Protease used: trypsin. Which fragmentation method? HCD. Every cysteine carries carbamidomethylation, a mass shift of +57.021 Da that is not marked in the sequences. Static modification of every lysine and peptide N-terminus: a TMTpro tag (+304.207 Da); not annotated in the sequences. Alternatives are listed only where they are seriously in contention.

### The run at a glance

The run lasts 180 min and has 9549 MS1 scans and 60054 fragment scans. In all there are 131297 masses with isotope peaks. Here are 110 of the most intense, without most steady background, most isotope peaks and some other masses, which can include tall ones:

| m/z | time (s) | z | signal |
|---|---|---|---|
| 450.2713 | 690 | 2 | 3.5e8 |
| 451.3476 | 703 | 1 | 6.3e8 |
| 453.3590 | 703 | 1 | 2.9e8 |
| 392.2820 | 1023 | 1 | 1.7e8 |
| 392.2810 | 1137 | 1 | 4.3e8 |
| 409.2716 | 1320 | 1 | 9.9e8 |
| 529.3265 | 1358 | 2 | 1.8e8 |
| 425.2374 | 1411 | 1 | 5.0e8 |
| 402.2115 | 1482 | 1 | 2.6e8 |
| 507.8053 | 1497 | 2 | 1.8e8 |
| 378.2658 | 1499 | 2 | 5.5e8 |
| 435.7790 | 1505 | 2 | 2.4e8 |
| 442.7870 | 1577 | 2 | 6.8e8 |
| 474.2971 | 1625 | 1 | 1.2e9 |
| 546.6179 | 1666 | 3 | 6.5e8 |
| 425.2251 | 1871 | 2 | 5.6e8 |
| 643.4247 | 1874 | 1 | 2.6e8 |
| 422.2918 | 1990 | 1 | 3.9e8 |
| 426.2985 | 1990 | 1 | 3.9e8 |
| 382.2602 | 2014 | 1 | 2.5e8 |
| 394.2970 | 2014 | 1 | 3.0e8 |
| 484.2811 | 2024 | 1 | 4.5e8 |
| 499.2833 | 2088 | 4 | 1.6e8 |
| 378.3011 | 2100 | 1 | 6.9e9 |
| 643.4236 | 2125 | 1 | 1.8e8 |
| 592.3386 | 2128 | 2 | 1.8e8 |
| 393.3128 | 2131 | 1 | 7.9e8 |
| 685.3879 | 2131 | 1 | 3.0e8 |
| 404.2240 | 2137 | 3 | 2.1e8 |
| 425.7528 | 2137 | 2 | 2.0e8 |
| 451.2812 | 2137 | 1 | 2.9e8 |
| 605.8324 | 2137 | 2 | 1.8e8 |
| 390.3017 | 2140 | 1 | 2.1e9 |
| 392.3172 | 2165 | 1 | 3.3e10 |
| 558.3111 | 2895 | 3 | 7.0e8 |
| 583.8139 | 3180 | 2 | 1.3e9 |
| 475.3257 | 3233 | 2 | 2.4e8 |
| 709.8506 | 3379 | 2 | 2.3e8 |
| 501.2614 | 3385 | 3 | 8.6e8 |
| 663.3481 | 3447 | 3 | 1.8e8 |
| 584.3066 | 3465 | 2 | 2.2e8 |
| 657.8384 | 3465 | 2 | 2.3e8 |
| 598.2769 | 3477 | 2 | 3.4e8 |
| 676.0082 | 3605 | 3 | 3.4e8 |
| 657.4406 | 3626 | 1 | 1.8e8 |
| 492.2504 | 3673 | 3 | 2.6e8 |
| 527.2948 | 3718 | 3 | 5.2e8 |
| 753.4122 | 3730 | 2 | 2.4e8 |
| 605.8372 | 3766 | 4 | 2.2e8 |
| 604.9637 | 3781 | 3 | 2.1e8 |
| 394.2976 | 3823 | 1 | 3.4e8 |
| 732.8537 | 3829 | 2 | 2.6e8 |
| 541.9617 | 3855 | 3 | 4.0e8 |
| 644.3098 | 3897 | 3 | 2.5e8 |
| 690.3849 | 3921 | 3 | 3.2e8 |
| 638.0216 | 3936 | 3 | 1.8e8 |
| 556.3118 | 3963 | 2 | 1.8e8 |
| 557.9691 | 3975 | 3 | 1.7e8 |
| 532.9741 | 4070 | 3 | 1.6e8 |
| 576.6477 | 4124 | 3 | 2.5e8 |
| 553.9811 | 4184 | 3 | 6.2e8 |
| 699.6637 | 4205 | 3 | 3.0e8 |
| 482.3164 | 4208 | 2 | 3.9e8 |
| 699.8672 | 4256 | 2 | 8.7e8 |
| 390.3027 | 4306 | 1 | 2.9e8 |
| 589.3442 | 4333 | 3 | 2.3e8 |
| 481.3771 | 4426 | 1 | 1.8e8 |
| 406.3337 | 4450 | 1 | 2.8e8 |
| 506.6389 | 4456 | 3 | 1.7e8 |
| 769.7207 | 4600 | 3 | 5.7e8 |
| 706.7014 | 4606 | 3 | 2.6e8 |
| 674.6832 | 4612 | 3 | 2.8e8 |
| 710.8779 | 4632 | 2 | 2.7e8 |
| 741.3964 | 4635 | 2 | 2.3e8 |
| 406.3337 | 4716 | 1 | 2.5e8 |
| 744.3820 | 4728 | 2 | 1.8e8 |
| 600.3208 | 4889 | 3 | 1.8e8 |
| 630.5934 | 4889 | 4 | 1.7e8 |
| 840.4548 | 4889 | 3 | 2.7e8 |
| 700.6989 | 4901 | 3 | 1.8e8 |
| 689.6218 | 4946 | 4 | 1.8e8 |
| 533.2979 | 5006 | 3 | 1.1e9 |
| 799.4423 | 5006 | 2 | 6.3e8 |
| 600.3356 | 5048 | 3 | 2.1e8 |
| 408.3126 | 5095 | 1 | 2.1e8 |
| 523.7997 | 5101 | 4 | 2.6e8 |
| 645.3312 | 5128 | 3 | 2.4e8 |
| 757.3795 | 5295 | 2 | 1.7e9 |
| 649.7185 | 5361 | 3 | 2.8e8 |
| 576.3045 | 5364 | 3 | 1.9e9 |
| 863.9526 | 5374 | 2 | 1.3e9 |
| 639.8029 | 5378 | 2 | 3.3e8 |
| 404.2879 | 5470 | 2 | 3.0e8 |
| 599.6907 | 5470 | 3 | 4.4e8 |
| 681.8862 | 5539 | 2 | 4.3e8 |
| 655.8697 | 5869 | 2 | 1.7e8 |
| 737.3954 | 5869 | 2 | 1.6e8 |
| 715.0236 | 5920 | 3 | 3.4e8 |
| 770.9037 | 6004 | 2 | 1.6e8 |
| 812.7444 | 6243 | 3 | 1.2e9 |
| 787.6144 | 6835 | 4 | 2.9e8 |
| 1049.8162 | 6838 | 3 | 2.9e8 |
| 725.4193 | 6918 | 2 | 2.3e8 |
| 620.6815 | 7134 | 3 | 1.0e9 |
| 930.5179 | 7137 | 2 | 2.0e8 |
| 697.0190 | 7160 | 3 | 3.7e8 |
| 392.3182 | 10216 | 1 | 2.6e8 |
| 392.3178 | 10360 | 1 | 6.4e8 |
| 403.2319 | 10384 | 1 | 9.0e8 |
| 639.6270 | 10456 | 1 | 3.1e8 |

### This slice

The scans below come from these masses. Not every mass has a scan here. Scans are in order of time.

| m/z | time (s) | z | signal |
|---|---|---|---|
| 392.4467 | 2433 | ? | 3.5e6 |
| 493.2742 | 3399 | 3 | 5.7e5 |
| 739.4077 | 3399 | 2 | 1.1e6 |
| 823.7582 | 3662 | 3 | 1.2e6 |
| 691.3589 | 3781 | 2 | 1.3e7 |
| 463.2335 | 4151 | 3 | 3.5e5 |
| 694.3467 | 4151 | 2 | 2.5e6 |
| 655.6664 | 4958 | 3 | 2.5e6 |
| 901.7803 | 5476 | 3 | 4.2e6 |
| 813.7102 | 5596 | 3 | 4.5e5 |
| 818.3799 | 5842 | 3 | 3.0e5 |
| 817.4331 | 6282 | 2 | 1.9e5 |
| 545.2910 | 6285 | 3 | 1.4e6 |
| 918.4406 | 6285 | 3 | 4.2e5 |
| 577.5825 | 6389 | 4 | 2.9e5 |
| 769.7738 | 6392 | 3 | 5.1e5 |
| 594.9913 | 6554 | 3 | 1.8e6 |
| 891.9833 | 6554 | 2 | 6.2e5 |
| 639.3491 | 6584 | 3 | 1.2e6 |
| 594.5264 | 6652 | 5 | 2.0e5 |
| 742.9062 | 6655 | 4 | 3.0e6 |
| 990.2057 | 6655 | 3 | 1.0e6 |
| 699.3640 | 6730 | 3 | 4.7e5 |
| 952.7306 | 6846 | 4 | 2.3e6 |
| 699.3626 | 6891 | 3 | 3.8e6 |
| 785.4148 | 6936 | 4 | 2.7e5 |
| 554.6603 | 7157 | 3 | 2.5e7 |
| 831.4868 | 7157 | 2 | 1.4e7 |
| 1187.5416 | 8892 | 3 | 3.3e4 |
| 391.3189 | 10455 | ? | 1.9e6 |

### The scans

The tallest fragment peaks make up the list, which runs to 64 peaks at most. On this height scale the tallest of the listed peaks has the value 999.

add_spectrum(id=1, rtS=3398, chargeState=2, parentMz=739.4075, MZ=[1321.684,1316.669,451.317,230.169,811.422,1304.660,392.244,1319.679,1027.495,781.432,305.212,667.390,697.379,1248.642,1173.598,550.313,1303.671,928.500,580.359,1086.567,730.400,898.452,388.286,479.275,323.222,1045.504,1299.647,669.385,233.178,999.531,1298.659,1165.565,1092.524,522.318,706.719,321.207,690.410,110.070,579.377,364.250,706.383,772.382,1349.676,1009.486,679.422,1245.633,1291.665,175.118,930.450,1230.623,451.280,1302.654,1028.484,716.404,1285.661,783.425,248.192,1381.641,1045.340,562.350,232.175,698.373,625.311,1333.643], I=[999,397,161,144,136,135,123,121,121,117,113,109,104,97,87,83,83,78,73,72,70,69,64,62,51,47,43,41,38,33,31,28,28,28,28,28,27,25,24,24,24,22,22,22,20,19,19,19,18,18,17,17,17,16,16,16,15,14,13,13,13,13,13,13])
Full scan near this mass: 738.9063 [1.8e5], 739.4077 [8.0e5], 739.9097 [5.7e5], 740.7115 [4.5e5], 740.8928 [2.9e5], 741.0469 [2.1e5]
Labelled peaks:
451.317 → y1
580.359 → y2
667.390 → y3
781.432 → y4
928.500 → y5
999.531 → y6
1086.567 → y7
392.244 → b1
479.275 → b2
550.313 → b3
697.379 → b4
811.422 → b5
898.452 → b6
1027.495 → b7
562.350 → y2-H2O
1009.486 → b7-H2O
364.250 → a1
451.280 → a2
522.318 → a3
669.385 → a4
783.425 → a5
730.400 → precursor-H2O++
305.212 → cleaved tag
Call: SSAFNSEK (99%)

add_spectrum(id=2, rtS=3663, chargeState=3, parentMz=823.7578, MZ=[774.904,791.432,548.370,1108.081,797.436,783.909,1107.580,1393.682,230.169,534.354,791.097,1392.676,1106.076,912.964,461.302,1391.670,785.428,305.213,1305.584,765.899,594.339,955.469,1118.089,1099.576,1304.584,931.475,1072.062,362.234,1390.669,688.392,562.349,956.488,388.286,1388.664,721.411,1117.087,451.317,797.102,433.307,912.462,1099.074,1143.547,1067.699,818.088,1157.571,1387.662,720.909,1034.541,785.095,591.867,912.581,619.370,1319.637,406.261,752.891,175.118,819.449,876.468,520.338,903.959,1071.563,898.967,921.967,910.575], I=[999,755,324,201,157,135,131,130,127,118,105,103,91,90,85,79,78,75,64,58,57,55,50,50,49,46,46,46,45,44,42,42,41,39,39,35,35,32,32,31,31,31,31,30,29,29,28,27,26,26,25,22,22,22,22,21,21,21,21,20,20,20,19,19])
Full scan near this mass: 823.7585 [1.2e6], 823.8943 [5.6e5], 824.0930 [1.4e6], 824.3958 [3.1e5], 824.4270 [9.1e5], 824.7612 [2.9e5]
Labelled peaks:
451.317 → y1
548.370 → y2
1067.699 → y4
534.354 → y4++
591.867 → y5++
720.909 → y7++
362.234 → b1
461.302 → b2
562.349 → b3
619.370 → b4
688.392 → b5-H3PO4
931.475 → b7-H3PO4
1304.584 → b10-H3PO4
912.462 → b12-H3PO4++
433.307 → a2
791.097 → precursor-H3PO4+++
818.088 → precursor-NH3+++
305.213 → cleaved tag
721.411 → y7++ M+1
1305.584 → b10-H3PO4 M+1
Call: GVTGS[Phospho]QDEEDSKPK (99%)

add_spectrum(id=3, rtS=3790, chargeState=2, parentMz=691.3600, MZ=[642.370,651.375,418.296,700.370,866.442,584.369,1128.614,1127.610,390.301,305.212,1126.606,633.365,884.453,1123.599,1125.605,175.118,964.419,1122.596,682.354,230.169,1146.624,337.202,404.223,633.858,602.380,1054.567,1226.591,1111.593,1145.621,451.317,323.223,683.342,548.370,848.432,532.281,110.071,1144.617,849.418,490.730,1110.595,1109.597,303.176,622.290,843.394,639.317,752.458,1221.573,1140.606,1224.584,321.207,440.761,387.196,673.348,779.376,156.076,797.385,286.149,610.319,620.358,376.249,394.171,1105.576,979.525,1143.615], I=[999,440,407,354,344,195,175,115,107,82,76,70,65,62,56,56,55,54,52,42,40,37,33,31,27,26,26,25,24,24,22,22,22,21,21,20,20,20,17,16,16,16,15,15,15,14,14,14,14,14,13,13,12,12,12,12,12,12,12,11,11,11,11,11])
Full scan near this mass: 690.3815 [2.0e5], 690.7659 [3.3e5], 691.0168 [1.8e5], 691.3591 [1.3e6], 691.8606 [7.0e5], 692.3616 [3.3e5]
Labelled peaks:
175.118 → y1
303.176 → y2
404.223 → y3
532.281 → y4
700.370 → y6
964.419 → y8
418.296 → b1
286.149 → y2-NH3
387.196 → y3-NH3
683.342 → y6-NH3
866.442 → y8-H3PO4
584.369 → b3-H3PO4
752.458 → b5-H3PO4
390.301 → a1
642.370 → precursor-H3PO4++
305.212 → cleaved tag
Call: LPS[Phospho]PAQTQR (99%)

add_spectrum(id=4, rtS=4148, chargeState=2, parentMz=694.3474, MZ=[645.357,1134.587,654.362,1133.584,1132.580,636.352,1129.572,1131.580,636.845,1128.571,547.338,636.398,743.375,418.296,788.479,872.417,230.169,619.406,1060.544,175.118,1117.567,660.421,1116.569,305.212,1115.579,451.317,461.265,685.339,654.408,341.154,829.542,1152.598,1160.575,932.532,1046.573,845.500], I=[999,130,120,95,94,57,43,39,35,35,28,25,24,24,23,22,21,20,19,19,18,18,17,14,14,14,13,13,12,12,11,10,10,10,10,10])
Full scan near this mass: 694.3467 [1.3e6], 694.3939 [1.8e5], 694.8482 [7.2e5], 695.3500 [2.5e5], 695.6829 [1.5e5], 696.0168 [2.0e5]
Labelled peaks:
175.118 → y1
418.296 → b1
547.338 → b2
660.421 → b3
788.479 → b4
845.500 → b5
932.532 → b6
1046.573 → b7
743.375 → y7-H3PO4
872.417 → y8-H3PO4
645.357 → precursor-H3PO4++
685.339 → precursor-H2O++
305.212 → cleaved tag
Call: LELQGSNS[Phospho]R (95%)

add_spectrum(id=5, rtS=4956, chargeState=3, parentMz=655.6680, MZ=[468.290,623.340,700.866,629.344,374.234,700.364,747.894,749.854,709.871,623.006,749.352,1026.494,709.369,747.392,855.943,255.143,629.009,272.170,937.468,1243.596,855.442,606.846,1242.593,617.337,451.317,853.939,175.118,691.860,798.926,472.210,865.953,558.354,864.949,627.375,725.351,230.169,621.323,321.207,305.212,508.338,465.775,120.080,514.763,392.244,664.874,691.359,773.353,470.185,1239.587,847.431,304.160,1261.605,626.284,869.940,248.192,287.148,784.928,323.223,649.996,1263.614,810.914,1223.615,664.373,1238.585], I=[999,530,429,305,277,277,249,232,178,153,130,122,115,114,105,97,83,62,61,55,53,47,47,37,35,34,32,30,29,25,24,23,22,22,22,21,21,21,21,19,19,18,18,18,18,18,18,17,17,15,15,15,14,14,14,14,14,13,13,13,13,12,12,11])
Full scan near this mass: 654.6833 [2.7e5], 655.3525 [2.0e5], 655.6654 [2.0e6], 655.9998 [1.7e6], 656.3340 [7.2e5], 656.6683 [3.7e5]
Labelled peaks:
175.118 → y1
272.170 → y2
468.290 → y4
937.468 → y8
747.392 → y13++
472.210 → b1
626.284 → b3
725.351 → b4
514.763 → b6++
749.352 → b10++
255.143 → y2-NH3
1223.615 → y10-NH3
627.375 → b4-H3PO4
465.775 → b6-H3PO4++
700.364 → b10-H3PO4++
623.006 → precursor-H3PO4+++
649.996 → precursor-NH3+++
470.185 → PEQD internal
120.080 → immonium F
305.212 → cleaved tag
700.866 → b10-H3PO4++ M+1
749.854 → b10++ M+1
Call: S[Phospho]PGVFRPEQDPVPR (99%)

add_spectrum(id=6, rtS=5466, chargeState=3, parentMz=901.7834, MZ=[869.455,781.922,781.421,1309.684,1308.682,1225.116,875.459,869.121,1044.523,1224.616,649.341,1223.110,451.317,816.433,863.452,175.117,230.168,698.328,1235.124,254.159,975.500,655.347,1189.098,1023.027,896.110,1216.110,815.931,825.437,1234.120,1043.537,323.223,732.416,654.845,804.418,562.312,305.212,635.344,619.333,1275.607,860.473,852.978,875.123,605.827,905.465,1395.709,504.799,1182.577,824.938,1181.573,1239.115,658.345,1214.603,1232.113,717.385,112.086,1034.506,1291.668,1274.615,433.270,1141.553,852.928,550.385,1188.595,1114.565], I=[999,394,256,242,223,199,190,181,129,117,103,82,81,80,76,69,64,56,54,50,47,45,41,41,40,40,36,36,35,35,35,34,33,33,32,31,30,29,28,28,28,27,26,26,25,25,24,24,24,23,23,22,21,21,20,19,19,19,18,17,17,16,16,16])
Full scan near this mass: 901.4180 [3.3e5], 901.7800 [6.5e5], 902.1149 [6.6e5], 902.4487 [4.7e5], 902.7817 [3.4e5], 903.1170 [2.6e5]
Labelled peaks:
175.117 → y1
1043.537 → y9
1308.682 → y12
654.845 → y12++
781.421 → y14++
433.270 → b2
562.312 → b3
619.333 → b4
732.416 → b5
860.473 → b6
975.500 → b7
698.328 → b10++
815.931 → y15-H3PO4++
1044.523 → b8-H3PO4
649.341 → b10-H3PO4++
869.121 → precursor-H3PO4+++
896.110 → precursor-NH3+++
112.086 → immonium R-NH3
305.212 → cleaved tag
655.347 → y12++ M+1
781.922 → y14++ M+1
1309.684 → y12 M+1
Call: GAEGLQDS[Phospho]PRPPAPLQLNSSER (99%)

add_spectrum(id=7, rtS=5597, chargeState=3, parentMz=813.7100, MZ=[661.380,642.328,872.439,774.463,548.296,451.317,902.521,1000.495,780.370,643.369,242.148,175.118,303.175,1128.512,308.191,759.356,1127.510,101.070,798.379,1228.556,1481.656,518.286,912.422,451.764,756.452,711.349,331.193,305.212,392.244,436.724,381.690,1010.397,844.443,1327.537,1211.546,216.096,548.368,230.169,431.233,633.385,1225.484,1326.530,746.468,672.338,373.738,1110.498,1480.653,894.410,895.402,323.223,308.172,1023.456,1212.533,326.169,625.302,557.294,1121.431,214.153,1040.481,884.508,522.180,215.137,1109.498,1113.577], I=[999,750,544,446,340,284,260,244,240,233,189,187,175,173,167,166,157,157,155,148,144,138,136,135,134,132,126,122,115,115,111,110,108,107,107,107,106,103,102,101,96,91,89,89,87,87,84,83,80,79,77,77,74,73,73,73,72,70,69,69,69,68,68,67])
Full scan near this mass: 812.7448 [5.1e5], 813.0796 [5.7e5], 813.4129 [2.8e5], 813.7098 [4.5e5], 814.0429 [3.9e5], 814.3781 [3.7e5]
Labelled peaks:
175.118 → y1
303.175 → y2
431.233 → y3
642.328 → y5
1010.397 → y8
1225.484 → y10
1326.530 → y11
392.244 → b1
759.356 → b4
872.439 → b5
1000.495 → b6
1113.577 → b7
625.302 → y5-NH3
711.349 → y6-H3PO4
798.379 → y7-H3PO4
912.422 → y8-H3PO4
1040.481 → y9-H3PO4
1121.431 → y9-NH3
1127.510 → y10-H3PO4
1228.556 → y11-H3PO4
548.296 → b3-H3PO4
661.380 → b4-H3PO4
774.463 → b5-H3PO4
902.521 → b6-H3PO4
844.443 → a5
214.153 → IQ-CO internal
215.137 → LT internal
216.096 → SQ internal
242.148 → IQ internal
101.070 → immonium Q
305.212 → cleaved tag
1128.512 → y10-H3PO4 M+1
1327.537 → y11 M+1
Call: SSS[Phospho]LIQLTSQNSS[Phospho]PNQQR (50%); else SS[Phospho]SLIQLTSQNSS[Phospho]PNQQR (45%)
These differ only in where the modification sits.

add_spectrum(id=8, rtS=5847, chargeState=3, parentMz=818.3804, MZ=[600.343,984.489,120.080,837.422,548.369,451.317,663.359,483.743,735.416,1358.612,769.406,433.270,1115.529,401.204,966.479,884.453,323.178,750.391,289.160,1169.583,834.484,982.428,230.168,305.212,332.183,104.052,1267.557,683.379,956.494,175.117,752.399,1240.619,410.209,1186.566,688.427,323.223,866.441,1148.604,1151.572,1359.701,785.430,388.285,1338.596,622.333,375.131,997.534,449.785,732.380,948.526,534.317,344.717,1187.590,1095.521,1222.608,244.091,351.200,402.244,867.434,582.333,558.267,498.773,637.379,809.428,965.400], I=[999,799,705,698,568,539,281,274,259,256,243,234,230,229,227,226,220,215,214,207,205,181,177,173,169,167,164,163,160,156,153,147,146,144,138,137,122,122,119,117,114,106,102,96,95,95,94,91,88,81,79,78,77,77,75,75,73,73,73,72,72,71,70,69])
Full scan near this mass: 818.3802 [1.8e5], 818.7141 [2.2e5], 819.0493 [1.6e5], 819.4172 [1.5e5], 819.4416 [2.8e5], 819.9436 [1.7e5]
Labelled peaks:
175.117 → y1
289.160 → y2
402.244 → y3
600.343 → y5
982.428 → y8
1095.521 → y9
1267.557 → y11
1338.596 → y12
433.270 → b1
534.317 → b2
663.359 → b3
750.391 → b4
837.422 → b5
984.489 → b6
1115.529 → b7
1186.566 → b8
1358.612 → b10
582.333 → y5-H2O
683.379 → y6-H3PO4
884.453 → y8-H3PO4
965.400 → y8-NH3
997.534 → y9-H3PO4
1169.583 → y11-H3PO4
1240.619 → y12-H3PO4
732.380 → b4-H2O
966.479 → b6-H2O
809.428 → a5
956.494 → a6
244.091 → AGD internal
375.131 → MAGD internal
104.052 → immonium M
120.080 → immonium F
305.212 → cleaved tag
Call: QTESSFMAGDINST[Phospho]PTLNR (95%)

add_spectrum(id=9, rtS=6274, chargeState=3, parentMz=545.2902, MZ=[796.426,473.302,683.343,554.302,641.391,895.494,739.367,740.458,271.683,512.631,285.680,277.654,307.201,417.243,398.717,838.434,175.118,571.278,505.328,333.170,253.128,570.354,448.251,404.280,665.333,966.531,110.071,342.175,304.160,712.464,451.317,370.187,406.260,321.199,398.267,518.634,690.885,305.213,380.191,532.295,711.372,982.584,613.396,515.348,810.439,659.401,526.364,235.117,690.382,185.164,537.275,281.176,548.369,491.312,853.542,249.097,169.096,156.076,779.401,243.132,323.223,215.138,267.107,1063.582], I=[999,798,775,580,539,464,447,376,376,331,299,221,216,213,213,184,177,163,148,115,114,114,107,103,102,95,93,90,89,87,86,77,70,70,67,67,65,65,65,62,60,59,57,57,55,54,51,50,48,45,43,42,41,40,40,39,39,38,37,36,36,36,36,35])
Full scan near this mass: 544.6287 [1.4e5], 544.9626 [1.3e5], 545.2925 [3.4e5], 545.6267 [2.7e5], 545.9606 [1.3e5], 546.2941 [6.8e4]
Labelled peaks:
175.118 → y1
304.160 → y2
417.243 → y3
554.302 → y4
277.654 → y4++
683.343 → y5
342.175 → y5++
796.426 → y6
398.717 → y6++
895.494 → y7
448.251 → y7++
966.531 → y8
1063.582 → y9
532.295 → y9++
404.280 → b1
571.278 → b2
739.367 → b4
838.434 → b5
537.275 → y4-NH3
665.333 → y5-H2O
333.170 → y5-H2O++
779.401 → y6-NH3
473.302 → b2-H3PO4
570.354 → b3-H3PO4
641.391 → b4-H3PO4
740.458 → b5-H3PO4
853.542 → b6-H3PO4
982.584 → b7-H3PO4
711.372 → a4
810.439 → a5
512.631 → precursor-H3PO4+++
169.096 → PA internal
215.138 → IE-CO internal
243.132 → IE internal
249.097 → EH-H2O internal
267.107 → EH internal
380.191 → IEH internal
110.071 → immonium H
305.213 → cleaved tag
Call: VS[Phospho]PAVIEHLER (99%)

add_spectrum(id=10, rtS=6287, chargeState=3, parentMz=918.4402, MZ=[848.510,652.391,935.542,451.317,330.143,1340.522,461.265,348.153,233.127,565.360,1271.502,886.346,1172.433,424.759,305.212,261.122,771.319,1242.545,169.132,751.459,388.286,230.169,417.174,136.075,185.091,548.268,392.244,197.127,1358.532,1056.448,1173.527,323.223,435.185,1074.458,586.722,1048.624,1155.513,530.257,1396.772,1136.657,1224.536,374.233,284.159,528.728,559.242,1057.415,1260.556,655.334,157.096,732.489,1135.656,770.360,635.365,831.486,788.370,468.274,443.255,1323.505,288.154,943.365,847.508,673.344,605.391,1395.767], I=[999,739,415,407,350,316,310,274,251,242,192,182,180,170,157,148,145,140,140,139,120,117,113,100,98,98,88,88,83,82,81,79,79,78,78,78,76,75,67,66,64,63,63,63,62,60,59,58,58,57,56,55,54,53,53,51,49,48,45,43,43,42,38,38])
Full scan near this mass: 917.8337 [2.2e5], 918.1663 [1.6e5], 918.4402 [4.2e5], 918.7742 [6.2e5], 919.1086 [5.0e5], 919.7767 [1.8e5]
Labelled peaks:
451.317 → y1
565.360 → y2
652.391 → y3
751.459 → y4
848.510 → y5
424.759 → y5++
935.542 → y6
468.274 → y6++
1048.624 → y7
1135.656 → y8
1395.767 → y10
392.244 → b1
559.242 → b2
771.319 → b4
886.346 → b5
943.365 → b6
1057.415 → b7
1172.433 → b8
1271.502 → b9
1358.532 → b10
635.365 → y3-NH3
831.486 → y5-NH3
461.265 → b2-H3PO4
673.344 → b4-H3PO4
788.370 → b5-H3PO4
1074.458 → b8-H3PO4
1173.527 → b9-H3PO4
1260.556 → b10-H3PO4
1340.522 → b10-H2O
157.096 → SP-CO internal
169.132 → PV-CO internal
185.091 → SP internal
197.127 → PV internal
233.127 → PY-CO internal
261.122 → PY internal
284.159 → VSP internal
288.154 → SLS internal
330.143 → SPY-H2O internal
348.153 → SPY internal
435.185 → SPYS internal
548.268 → PYSLS internal
136.075 → immonium Y
305.212 → cleaved tag
1136.657 → y8 M+1
Call: SS[Phospho]PDDGNDVSPYSLSPVSNK (95%)

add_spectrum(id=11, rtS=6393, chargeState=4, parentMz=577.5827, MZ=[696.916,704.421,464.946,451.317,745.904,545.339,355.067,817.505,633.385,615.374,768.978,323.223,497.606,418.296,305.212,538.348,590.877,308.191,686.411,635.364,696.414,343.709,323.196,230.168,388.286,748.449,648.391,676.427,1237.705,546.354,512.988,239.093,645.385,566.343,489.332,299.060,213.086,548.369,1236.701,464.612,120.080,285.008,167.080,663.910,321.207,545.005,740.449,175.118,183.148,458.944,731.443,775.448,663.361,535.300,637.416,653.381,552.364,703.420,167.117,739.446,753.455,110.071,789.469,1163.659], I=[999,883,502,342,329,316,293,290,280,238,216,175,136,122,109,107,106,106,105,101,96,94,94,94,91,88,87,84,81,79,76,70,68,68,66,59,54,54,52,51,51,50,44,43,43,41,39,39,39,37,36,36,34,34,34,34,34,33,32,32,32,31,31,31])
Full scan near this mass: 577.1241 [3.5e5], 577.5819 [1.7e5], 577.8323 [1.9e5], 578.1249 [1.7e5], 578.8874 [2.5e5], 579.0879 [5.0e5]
Labelled peaks:
451.317 → y1
566.343 → y2
745.904 → y7++
497.606 → y7+++
535.300 → y8+++
418.296 → b1
489.332 → b2
546.354 → b3
633.385 → b4
704.421 → b5
817.505 → b6
731.443 → b9++
635.364 → y3-H3PO4
748.449 → y4-H3PO4
590.877 → y5-H3PO4++
648.391 → y6-H3PO4++
696.916 → y7-H3PO4++
753.455 → y8-H3PO4++
615.374 → b4-H2O
686.411 → b5-H2O
676.427 → a5
213.086 → PD internal
645.385 → PDK internal
305.212 → cleaved tag
Call: LAGSALPDKLS[Phospho]DK (98%)

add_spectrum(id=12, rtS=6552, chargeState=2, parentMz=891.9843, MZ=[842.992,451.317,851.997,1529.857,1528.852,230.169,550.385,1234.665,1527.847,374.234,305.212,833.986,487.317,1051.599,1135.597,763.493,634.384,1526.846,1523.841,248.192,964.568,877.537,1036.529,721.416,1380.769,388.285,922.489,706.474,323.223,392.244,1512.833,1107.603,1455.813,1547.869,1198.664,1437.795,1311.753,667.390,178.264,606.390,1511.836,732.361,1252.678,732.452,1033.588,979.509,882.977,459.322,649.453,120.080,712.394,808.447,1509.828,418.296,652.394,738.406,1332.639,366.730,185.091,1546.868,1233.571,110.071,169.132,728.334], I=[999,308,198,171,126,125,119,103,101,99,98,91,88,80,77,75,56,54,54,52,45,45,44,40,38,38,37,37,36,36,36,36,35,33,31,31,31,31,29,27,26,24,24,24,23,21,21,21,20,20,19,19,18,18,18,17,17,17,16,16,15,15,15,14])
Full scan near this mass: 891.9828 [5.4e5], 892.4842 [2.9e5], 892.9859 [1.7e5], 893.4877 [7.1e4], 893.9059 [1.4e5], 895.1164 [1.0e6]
Labelled peaks:
451.317 → y1
550.385 → y2
649.453 → y3
706.474 → y4
763.493 → y5
877.537 → y6
964.568 → y7
1051.599 → y8
1198.664 → y9
1311.753 → y10
732.361 → b3
1233.571 → b9
1332.639 → b10
1033.588 → y8-H2O
487.317 → b2-H3PO4
634.384 → b3-H3PO4
721.416 → b4-H3PO4
808.447 → b5-H3PO4
922.489 → b6-H3PO4
979.509 → b7-H3PO4
1036.529 → b8-H3PO4
1135.597 → b9-H3PO4
1234.665 → b10-H3PO4
842.992 → precursor-H3PO4++
882.977 → precursor-H2O++
120.080 → immonium F
305.212 → cleaved tag
Call: S[Phospho]LFSSNGGVVK (98%)

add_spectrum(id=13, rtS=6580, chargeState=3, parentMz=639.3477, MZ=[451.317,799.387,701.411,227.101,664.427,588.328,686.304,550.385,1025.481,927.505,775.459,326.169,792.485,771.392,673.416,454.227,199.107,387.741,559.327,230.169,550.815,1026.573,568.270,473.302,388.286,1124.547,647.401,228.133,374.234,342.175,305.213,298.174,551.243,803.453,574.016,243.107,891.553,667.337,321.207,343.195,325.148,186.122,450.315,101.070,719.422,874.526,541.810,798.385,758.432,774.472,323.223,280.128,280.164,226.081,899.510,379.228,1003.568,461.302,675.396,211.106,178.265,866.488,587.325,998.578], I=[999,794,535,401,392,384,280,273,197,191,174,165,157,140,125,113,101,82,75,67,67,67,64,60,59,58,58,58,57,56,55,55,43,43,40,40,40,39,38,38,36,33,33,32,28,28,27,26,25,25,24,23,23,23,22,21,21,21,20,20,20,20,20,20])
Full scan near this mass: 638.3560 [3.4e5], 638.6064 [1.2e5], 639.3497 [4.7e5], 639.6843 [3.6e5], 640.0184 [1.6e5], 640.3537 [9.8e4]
Labelled peaks:
451.317 → y1
550.385 → y2
664.427 → y3
792.485 → y4
891.553 → y5
559.327 → y7++
686.304 → b3
799.387 → b4
1025.481 → b6
1124.547 → b7
647.401 → y3-NH3
774.472 → y4-H2O
775.459 → y4-NH3
874.526 → y5-NH3
1003.568 → y6-NH3
550.815 → y7-NH3++
473.302 → b2-H3PO4
588.328 → b3-H3PO4
701.411 → b4-H3PO4
927.505 → b6-H3PO4
1026.573 → b7-H3PO4
771.392 → a4
199.107 → PE-CO internal
227.101 → PE internal
228.133 → VQ internal
243.107 → QN internal
326.169 → DIP internal
342.175 → VQN internal
454.227 → PEVQ internal
568.270 → PEVQN internal
667.337 → PEVQNV internal
101.070 → immonium Q
305.213 → cleaved tag
Call: S[Phospho]VDIPEVQNVK (98%)

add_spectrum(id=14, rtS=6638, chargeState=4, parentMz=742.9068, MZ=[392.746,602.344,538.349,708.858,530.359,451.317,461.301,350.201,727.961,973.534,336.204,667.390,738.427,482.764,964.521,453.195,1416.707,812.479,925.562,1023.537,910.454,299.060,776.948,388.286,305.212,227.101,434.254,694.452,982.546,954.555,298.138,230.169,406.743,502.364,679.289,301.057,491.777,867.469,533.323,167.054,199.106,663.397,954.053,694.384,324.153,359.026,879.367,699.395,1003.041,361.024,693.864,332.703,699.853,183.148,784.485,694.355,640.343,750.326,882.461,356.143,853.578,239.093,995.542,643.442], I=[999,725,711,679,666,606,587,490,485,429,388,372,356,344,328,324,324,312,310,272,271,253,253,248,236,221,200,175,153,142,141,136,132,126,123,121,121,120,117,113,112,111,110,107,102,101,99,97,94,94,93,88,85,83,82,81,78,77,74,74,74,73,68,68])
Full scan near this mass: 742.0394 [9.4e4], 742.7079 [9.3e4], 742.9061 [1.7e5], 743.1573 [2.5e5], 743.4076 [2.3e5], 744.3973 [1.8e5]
Labelled peaks:
451.317 → y1
538.349 → y2
667.390 → y3
738.427 → y4
867.469 → y5
964.521 → y6
482.764 → y6++
1416.707 → y10
708.858 → y10++
973.534 → y12++
434.254 → b1
533.323 → b2
910.454 → b5
1023.537 → b6
776.948 → b8++
1003.041 → b12++
699.853 → y10-H2O++
602.344 → b3-H3PO4
699.395 → b4-H3PO4
812.479 → b5-H3PO4
925.562 → b6-H3PO4
727.961 → b8-H3PO4++
954.053 → b12-H3PO4++
882.461 → a5
995.542 → a6
199.106 → PE-CO internal
227.101 → PE internal
298.138 → PEA internal
324.153 → PPE internal
356.143 → PEE internal
453.195 → PPEE internal
502.364 → PK-CO internal
530.359 → PK internal
643.442 → LPK internal
679.289 → PPEEPE internal
853.578 → PLLPK internal
982.546 → PKPPEE internal
305.212 → cleaved tag
954.555 → b12-H3PO4++ M+1
Call: EVS[Phospho]PLLPKPPEEPEAESK (98%)

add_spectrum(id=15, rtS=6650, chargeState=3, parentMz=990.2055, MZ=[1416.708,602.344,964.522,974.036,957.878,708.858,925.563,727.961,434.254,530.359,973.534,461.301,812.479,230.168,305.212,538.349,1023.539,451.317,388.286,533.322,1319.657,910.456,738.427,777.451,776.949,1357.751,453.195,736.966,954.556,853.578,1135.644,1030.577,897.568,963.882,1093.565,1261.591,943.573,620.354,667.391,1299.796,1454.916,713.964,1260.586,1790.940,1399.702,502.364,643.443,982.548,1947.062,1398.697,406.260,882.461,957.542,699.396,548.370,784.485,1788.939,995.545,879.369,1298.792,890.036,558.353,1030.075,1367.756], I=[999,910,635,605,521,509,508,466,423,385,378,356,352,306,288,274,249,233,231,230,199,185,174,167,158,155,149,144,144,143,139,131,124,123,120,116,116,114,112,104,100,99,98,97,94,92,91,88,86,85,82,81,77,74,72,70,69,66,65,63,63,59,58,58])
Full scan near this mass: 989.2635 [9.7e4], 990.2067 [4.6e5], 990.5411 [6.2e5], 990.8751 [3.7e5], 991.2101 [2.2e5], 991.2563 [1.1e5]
The same neutral mass as scan 14, at another charge and at about the same time. Shared peaks include that scan's y1, y2, y3, y4, y6, y10, y10++ and y12++.
Labelled peaks:
451.317 → y1
538.349 → y2
667.391 → y3
738.427 → y4
964.522 → y6
1093.565 → y7
1319.657 → y9
1416.708 → y10
708.858 → y10++
973.534 → y12++
1030.075 → y13++
434.254 → b1
533.322 → b2
910.456 → b5
1023.539 → b6
776.949 → b8++
1398.697 → y10-H2O
602.344 → b3-H3PO4
699.396 → b4-H3PO4
812.479 → b5-H3PO4
925.563 → b6-H3PO4
1454.916 → b8-H3PO4
727.961 → b8-H3PO4++
406.260 → a1
882.461 → a5
995.545 → a6
957.542 → precursor-H3PO4+++
453.195 → PPEE internal
502.364 → PK-CO internal
530.359 → PK internal
643.443 → LPK internal
853.578 → PLLPK internal
982.548 → PKPPEE internal
305.212 → cleaved tag
777.451 → b8++ M+1
974.036 → y12++ M+1
1030.577 → y13++ M+1
1399.702 → y10-H2O M+1
Call: EVS[Phospho]PLLPKPPEEPEAESK (85%)

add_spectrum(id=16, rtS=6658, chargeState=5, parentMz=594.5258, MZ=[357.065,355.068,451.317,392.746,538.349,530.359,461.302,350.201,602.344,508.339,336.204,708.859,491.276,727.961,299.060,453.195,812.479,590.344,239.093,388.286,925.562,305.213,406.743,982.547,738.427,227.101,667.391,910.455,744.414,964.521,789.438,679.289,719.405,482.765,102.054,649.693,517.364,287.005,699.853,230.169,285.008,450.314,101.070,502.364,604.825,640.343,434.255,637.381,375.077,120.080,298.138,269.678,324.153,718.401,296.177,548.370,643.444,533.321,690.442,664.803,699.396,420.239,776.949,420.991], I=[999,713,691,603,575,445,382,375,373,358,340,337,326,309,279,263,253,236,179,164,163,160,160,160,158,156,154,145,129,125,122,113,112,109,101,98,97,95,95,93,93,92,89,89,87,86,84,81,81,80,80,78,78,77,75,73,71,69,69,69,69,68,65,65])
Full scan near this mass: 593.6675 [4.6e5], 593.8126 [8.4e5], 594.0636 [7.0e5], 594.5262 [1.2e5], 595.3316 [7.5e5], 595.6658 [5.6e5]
The same neutral mass as scan 15, at another charge and at about the same time. The peaks in common include scan 15's b5, b8++, y1, y2, y3, y4, y6 and y10++.
Labelled peaks:
451.317 → y1
538.349 → y2
269.678 → y2++
667.391 → y3
738.427 → y4
964.521 → y6
482.765 → y6++
708.859 → y10++
434.255 → b1
533.321 → b2
910.455 → b5
776.949 → b8++
699.853 → y10-H2O++
602.344 → b3-H3PO4
699.396 → b4-H3PO4
812.479 → b5-H3PO4
925.562 → b6-H3PO4
727.961 → b8-H3PO4++
298.138 → PEA internal
324.153 → PPE internal
453.195 → PPEE internal
643.444 → LPK internal
679.289 → PPEEPE internal
982.547 → PKPPEE internal
102.054 → immonium E
305.213 → cleaved tag
Call: EVS[Phospho]PLLPKPPEEPEAESK (98%)

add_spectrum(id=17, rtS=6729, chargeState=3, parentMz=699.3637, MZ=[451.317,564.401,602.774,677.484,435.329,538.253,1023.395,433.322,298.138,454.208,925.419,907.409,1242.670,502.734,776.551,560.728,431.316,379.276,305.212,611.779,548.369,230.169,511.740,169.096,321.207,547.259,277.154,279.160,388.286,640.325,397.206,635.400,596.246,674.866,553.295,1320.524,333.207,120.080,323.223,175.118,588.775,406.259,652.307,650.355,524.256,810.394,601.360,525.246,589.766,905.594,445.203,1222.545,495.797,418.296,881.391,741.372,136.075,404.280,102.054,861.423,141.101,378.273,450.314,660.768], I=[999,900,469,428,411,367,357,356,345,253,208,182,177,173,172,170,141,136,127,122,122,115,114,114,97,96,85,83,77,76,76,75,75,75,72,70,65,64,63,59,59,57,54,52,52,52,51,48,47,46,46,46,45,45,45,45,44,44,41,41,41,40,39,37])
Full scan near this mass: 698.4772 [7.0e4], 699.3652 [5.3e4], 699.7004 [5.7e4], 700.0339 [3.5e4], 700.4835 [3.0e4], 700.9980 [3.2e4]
Labelled peaks:
451.317 → y1
564.401 → y2
677.484 → y3
776.551 → y4
905.594 → y5
406.259 → b1
553.295 → b2
640.325 → b3
741.372 → b4
1023.395 → b6
1320.524 → b9
810.394 → b5-H3PO4
925.419 → b6-H3PO4
1222.545 → b9-H3PO4
298.138 → PAE internal
397.206 → PAEV internal
102.054 → immonium E
305.212 → cleaved tag
Call: TM[Oxidation]STS[Phospho]DPAEVLIK (95%)

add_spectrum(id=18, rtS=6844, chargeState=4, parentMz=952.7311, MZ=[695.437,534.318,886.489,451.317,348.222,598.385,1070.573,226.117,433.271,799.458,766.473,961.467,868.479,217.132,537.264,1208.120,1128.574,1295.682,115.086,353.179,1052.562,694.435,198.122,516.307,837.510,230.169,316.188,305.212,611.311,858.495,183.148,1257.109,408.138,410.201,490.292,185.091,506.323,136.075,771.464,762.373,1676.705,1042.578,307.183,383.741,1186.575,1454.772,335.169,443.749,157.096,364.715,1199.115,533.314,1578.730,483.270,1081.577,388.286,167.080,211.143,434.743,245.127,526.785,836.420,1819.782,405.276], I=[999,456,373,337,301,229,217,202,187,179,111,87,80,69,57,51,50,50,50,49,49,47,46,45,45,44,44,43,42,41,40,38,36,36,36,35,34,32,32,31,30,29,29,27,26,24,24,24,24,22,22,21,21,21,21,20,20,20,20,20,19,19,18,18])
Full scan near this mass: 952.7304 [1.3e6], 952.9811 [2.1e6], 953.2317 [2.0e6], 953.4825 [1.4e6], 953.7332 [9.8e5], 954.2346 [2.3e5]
Labelled peaks:
598.385 → b2
799.458 → b4
886.489 → b5
443.749 → b5++
1295.682 → y10-NH3
868.479 → b5-H2O
434.743 → b5-H2O++
771.464 → a4
858.495 → a5
Call: HRSNSFSDEREFSAPSTPTGTLEFAGGDAK at M+1 (50%)

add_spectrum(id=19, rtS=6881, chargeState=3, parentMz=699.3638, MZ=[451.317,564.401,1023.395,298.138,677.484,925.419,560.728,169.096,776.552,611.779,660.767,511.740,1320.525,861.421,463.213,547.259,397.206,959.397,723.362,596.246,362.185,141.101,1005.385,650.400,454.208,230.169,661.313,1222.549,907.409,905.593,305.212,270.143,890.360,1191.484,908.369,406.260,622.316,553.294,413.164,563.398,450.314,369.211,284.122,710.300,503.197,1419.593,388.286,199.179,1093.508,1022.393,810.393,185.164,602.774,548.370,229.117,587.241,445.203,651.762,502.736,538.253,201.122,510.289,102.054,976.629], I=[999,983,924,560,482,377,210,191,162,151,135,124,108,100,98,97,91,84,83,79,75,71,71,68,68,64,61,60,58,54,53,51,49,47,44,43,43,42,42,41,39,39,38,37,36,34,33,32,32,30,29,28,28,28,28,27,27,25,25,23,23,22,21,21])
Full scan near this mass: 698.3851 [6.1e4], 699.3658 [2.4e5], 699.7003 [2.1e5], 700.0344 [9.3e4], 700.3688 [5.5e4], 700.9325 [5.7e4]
The same precursor as scan 17, but 3 min later. A modification may sit on another residue here, which would move the fragments between the two sites. The peaks in common include scan 17's b2, b6, b9, y1, y2, y3, y4 and y5.
Labelled peaks:
451.317 → y1
564.401 → y2
677.484 → y3
776.552 → y4
905.593 → y5
976.629 → y6
406.260 → b1
553.294 → b2
908.369 → b5
1023.395 → b6
1191.484 → b8
1320.525 → b9
1419.593 → b10
622.316 → b3-H3PO4
723.362 → b4-H3PO4
810.393 → b5-H3PO4
890.360 → b5-H2O
925.419 → b6-H3PO4
959.397 → b6-CH4SO
1005.385 → b6-H2O
1093.508 → b8-H3PO4
1222.549 → b9-H3PO4
141.101 → PA-CO internal
169.096 → PA internal
201.122 → EV-CO internal
229.117 → EV internal
284.122 → DPA internal
298.138 → PAE internal
397.206 → PAEV internal
413.164 → DPAE internal
510.289 → PAEVL internal
102.054 → immonium E
305.212 → cleaved tag
Call: TM[Oxidation]S[Phospho]TSDPAEVLIK (90%); else TM[Oxidation]ST[Phospho]SDPAEVLIK (5%)
These differ only in where the modification sits.

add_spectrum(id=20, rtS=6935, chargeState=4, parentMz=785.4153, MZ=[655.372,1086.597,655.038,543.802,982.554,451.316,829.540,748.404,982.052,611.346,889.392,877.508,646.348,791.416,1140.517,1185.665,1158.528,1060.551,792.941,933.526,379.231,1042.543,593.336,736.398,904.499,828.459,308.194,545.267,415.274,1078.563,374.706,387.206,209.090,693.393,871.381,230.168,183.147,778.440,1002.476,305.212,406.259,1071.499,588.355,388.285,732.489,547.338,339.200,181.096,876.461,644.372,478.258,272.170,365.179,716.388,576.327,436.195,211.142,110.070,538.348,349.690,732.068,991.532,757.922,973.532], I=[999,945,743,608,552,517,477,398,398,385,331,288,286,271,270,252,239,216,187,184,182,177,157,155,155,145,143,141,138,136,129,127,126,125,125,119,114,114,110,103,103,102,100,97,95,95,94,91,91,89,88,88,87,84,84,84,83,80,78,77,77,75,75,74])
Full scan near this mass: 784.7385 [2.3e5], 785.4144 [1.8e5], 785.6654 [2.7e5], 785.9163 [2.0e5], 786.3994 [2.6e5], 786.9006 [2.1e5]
Labelled peaks:
451.316 → y1
611.346 → y2
748.404 → y3
374.706 → y3++
876.461 → y4
1086.597 → y6
543.802 → y6++
1185.665 → y7
593.336 → y7++
693.393 → y9++
792.941 → y11++
828.459 → y12++
933.526 → y14++
982.052 → y15++
655.038 → y15+++
406.259 → b1
889.392 → b6
1002.476 → b7
973.532 → y15-NH3++
576.327 → b3-H3PO4
791.416 → b6-H3PO4
871.381 → b6-H2O
904.499 → b7-H3PO4
991.532 → b8-H3PO4
1071.499 → b8-H2O
1078.563 → b9-H3PO4
1158.528 → b9-H2O
183.147 → PL-CO internal
211.142 → PL internal
308.194 → PPL internal
339.200 → PLQ internal
379.231 → PPLA internal
110.070 → immonium H
305.212 → cleaved tag
655.372 → y15+++ M+1
982.554 → y15++ M+1
Call: TTS[Phospho]GTGLSSPPLAAQTVVPLQHCK (50%); else TT[Phospho]SGTGLSSPPLAAQTVVPLQHCK (45%)
These differ only in where the modification sits.

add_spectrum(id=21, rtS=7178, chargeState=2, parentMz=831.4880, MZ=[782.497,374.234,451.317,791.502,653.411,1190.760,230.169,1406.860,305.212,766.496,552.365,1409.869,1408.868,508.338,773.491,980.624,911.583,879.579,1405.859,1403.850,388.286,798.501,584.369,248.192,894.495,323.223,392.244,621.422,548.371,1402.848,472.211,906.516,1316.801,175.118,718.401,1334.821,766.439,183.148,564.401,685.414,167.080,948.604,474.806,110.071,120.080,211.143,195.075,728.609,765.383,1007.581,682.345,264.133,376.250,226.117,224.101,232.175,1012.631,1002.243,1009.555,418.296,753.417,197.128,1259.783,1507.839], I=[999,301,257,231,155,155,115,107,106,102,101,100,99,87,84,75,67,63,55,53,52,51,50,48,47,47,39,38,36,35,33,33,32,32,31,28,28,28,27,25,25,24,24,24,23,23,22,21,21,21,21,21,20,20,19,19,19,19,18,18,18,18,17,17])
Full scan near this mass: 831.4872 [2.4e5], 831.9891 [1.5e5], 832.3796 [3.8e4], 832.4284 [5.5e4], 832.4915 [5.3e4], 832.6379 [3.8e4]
Labelled peaks:
451.317 → y1
552.365 → y2
653.411 → y3
766.496 → y4
879.579 → y5
980.624 → y6
1190.760 → y8
472.211 → b1
682.345 → b3
1009.555 → b6
584.369 → b3-H3PO4
685.414 → b4-H3PO4
765.383 → b4-H2O
798.501 → b5-H3PO4
911.583 → b6-H3PO4
1012.631 → b7-H3PO4
782.497 → precursor-H3PO4++
183.148 → PI-CO internal
211.143 → PI internal
305.212 → cleaved tag
Call: S[Phospho]PITIITTK (99%)

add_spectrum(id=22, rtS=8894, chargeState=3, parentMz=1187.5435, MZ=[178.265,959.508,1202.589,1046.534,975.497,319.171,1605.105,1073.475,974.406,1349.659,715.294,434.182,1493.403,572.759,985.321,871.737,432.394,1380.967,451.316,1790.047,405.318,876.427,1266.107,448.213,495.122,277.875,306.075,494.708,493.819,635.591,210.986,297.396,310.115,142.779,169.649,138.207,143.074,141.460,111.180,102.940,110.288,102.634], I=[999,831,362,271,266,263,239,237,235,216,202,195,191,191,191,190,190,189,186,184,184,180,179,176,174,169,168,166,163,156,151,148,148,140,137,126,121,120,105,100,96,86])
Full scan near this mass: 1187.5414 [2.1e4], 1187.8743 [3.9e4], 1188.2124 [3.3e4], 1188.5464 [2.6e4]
Labelled peaks:
319.171 → y3
448.213 → y4
959.508 → y9
1202.589 → y11
1349.659 → y12
715.294 → b3
974.406 → b6
1073.475 → b7
876.427 → b6-H3PO4
975.497 → b7-H3PO4
1046.534 → b8-H3PO4
Call: S[Phospho]QDSTAVALSDSSSTQDFFNEPTSLLEGSR (75%); else SQDS[Phospho]TAVALSDSSSTQDFFNEPTSLLEGSR (10%); else SQDST[Phospho]AVALSDSSSTQDFFNEPTSLLEGSR (5%)
These differ only in where the modification sits.

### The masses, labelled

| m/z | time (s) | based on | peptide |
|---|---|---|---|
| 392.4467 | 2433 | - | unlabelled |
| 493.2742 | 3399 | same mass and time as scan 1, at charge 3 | SSAFNSEK |
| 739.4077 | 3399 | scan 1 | SSAFNSEK |
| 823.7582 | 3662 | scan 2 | GVTGS[Phospho]QDEEDSKPK |
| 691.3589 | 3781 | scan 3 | LPS[Phospho]PAQTQR |
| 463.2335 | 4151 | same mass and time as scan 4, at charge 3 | LELQGSNS[Phospho]R |
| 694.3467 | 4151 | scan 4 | LELQGSNS[Phospho]R |
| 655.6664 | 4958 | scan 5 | S[Phospho]PGVFRPEQDPVPR |
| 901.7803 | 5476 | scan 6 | GAEGLQDS[Phospho]PRPPAPLQLNSSER |
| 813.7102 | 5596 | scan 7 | SSS[Phospho]LIQLTSQNSS[Phospho]PNQQR (site uncertain) |
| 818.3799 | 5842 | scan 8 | QTESSFMAGDINST[Phospho]PTLNR |
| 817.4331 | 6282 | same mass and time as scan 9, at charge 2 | VS[Phospho]PAVIEHLER |
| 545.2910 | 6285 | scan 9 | VS[Phospho]PAVIEHLER |
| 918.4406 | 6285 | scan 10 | SS[Phospho]PDDGNDVSPYSLSPVSNK |
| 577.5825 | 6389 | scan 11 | LAGSALPDKLS[Phospho]DK |
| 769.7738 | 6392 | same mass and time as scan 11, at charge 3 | LAGSALPDKLS[Phospho]DK |
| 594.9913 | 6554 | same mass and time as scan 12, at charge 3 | S[Phospho]LFSSNGGVVK |
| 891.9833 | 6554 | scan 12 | S[Phospho]LFSSNGGVVK |
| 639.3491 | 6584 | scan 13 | S[Phospho]VDIPEVQNVK |
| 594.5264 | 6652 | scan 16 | EVS[Phospho]PLLPKPPEEPEAESK |
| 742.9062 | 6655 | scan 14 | EVS[Phospho]PLLPKPPEEPEAESK |
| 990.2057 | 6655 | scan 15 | EVS[Phospho]PLLPKPPEEPEAESK |
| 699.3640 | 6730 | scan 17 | TM[Oxidation]STS[Phospho]DPAEVLIK |
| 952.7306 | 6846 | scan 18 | HRSNSFSDEREFSAPSTPTGTLEFAGGDAK at M+1 (uncertain) |
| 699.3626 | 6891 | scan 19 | TM[Oxidation]S[Phospho]TSDPAEVLIK (site uncertain) |
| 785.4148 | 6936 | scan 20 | TTS[Phospho]GTGLSSPPLAAQTVVPLQHCK (site uncertain) |
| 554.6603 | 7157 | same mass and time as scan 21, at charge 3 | S[Phospho]PITIITTK |
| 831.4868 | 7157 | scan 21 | S[Phospho]PITIITTK |
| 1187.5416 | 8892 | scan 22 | S[Phospho]QDSTAVALSDSSSTQDFFNEPTSLLEGSR (site uncertain) |
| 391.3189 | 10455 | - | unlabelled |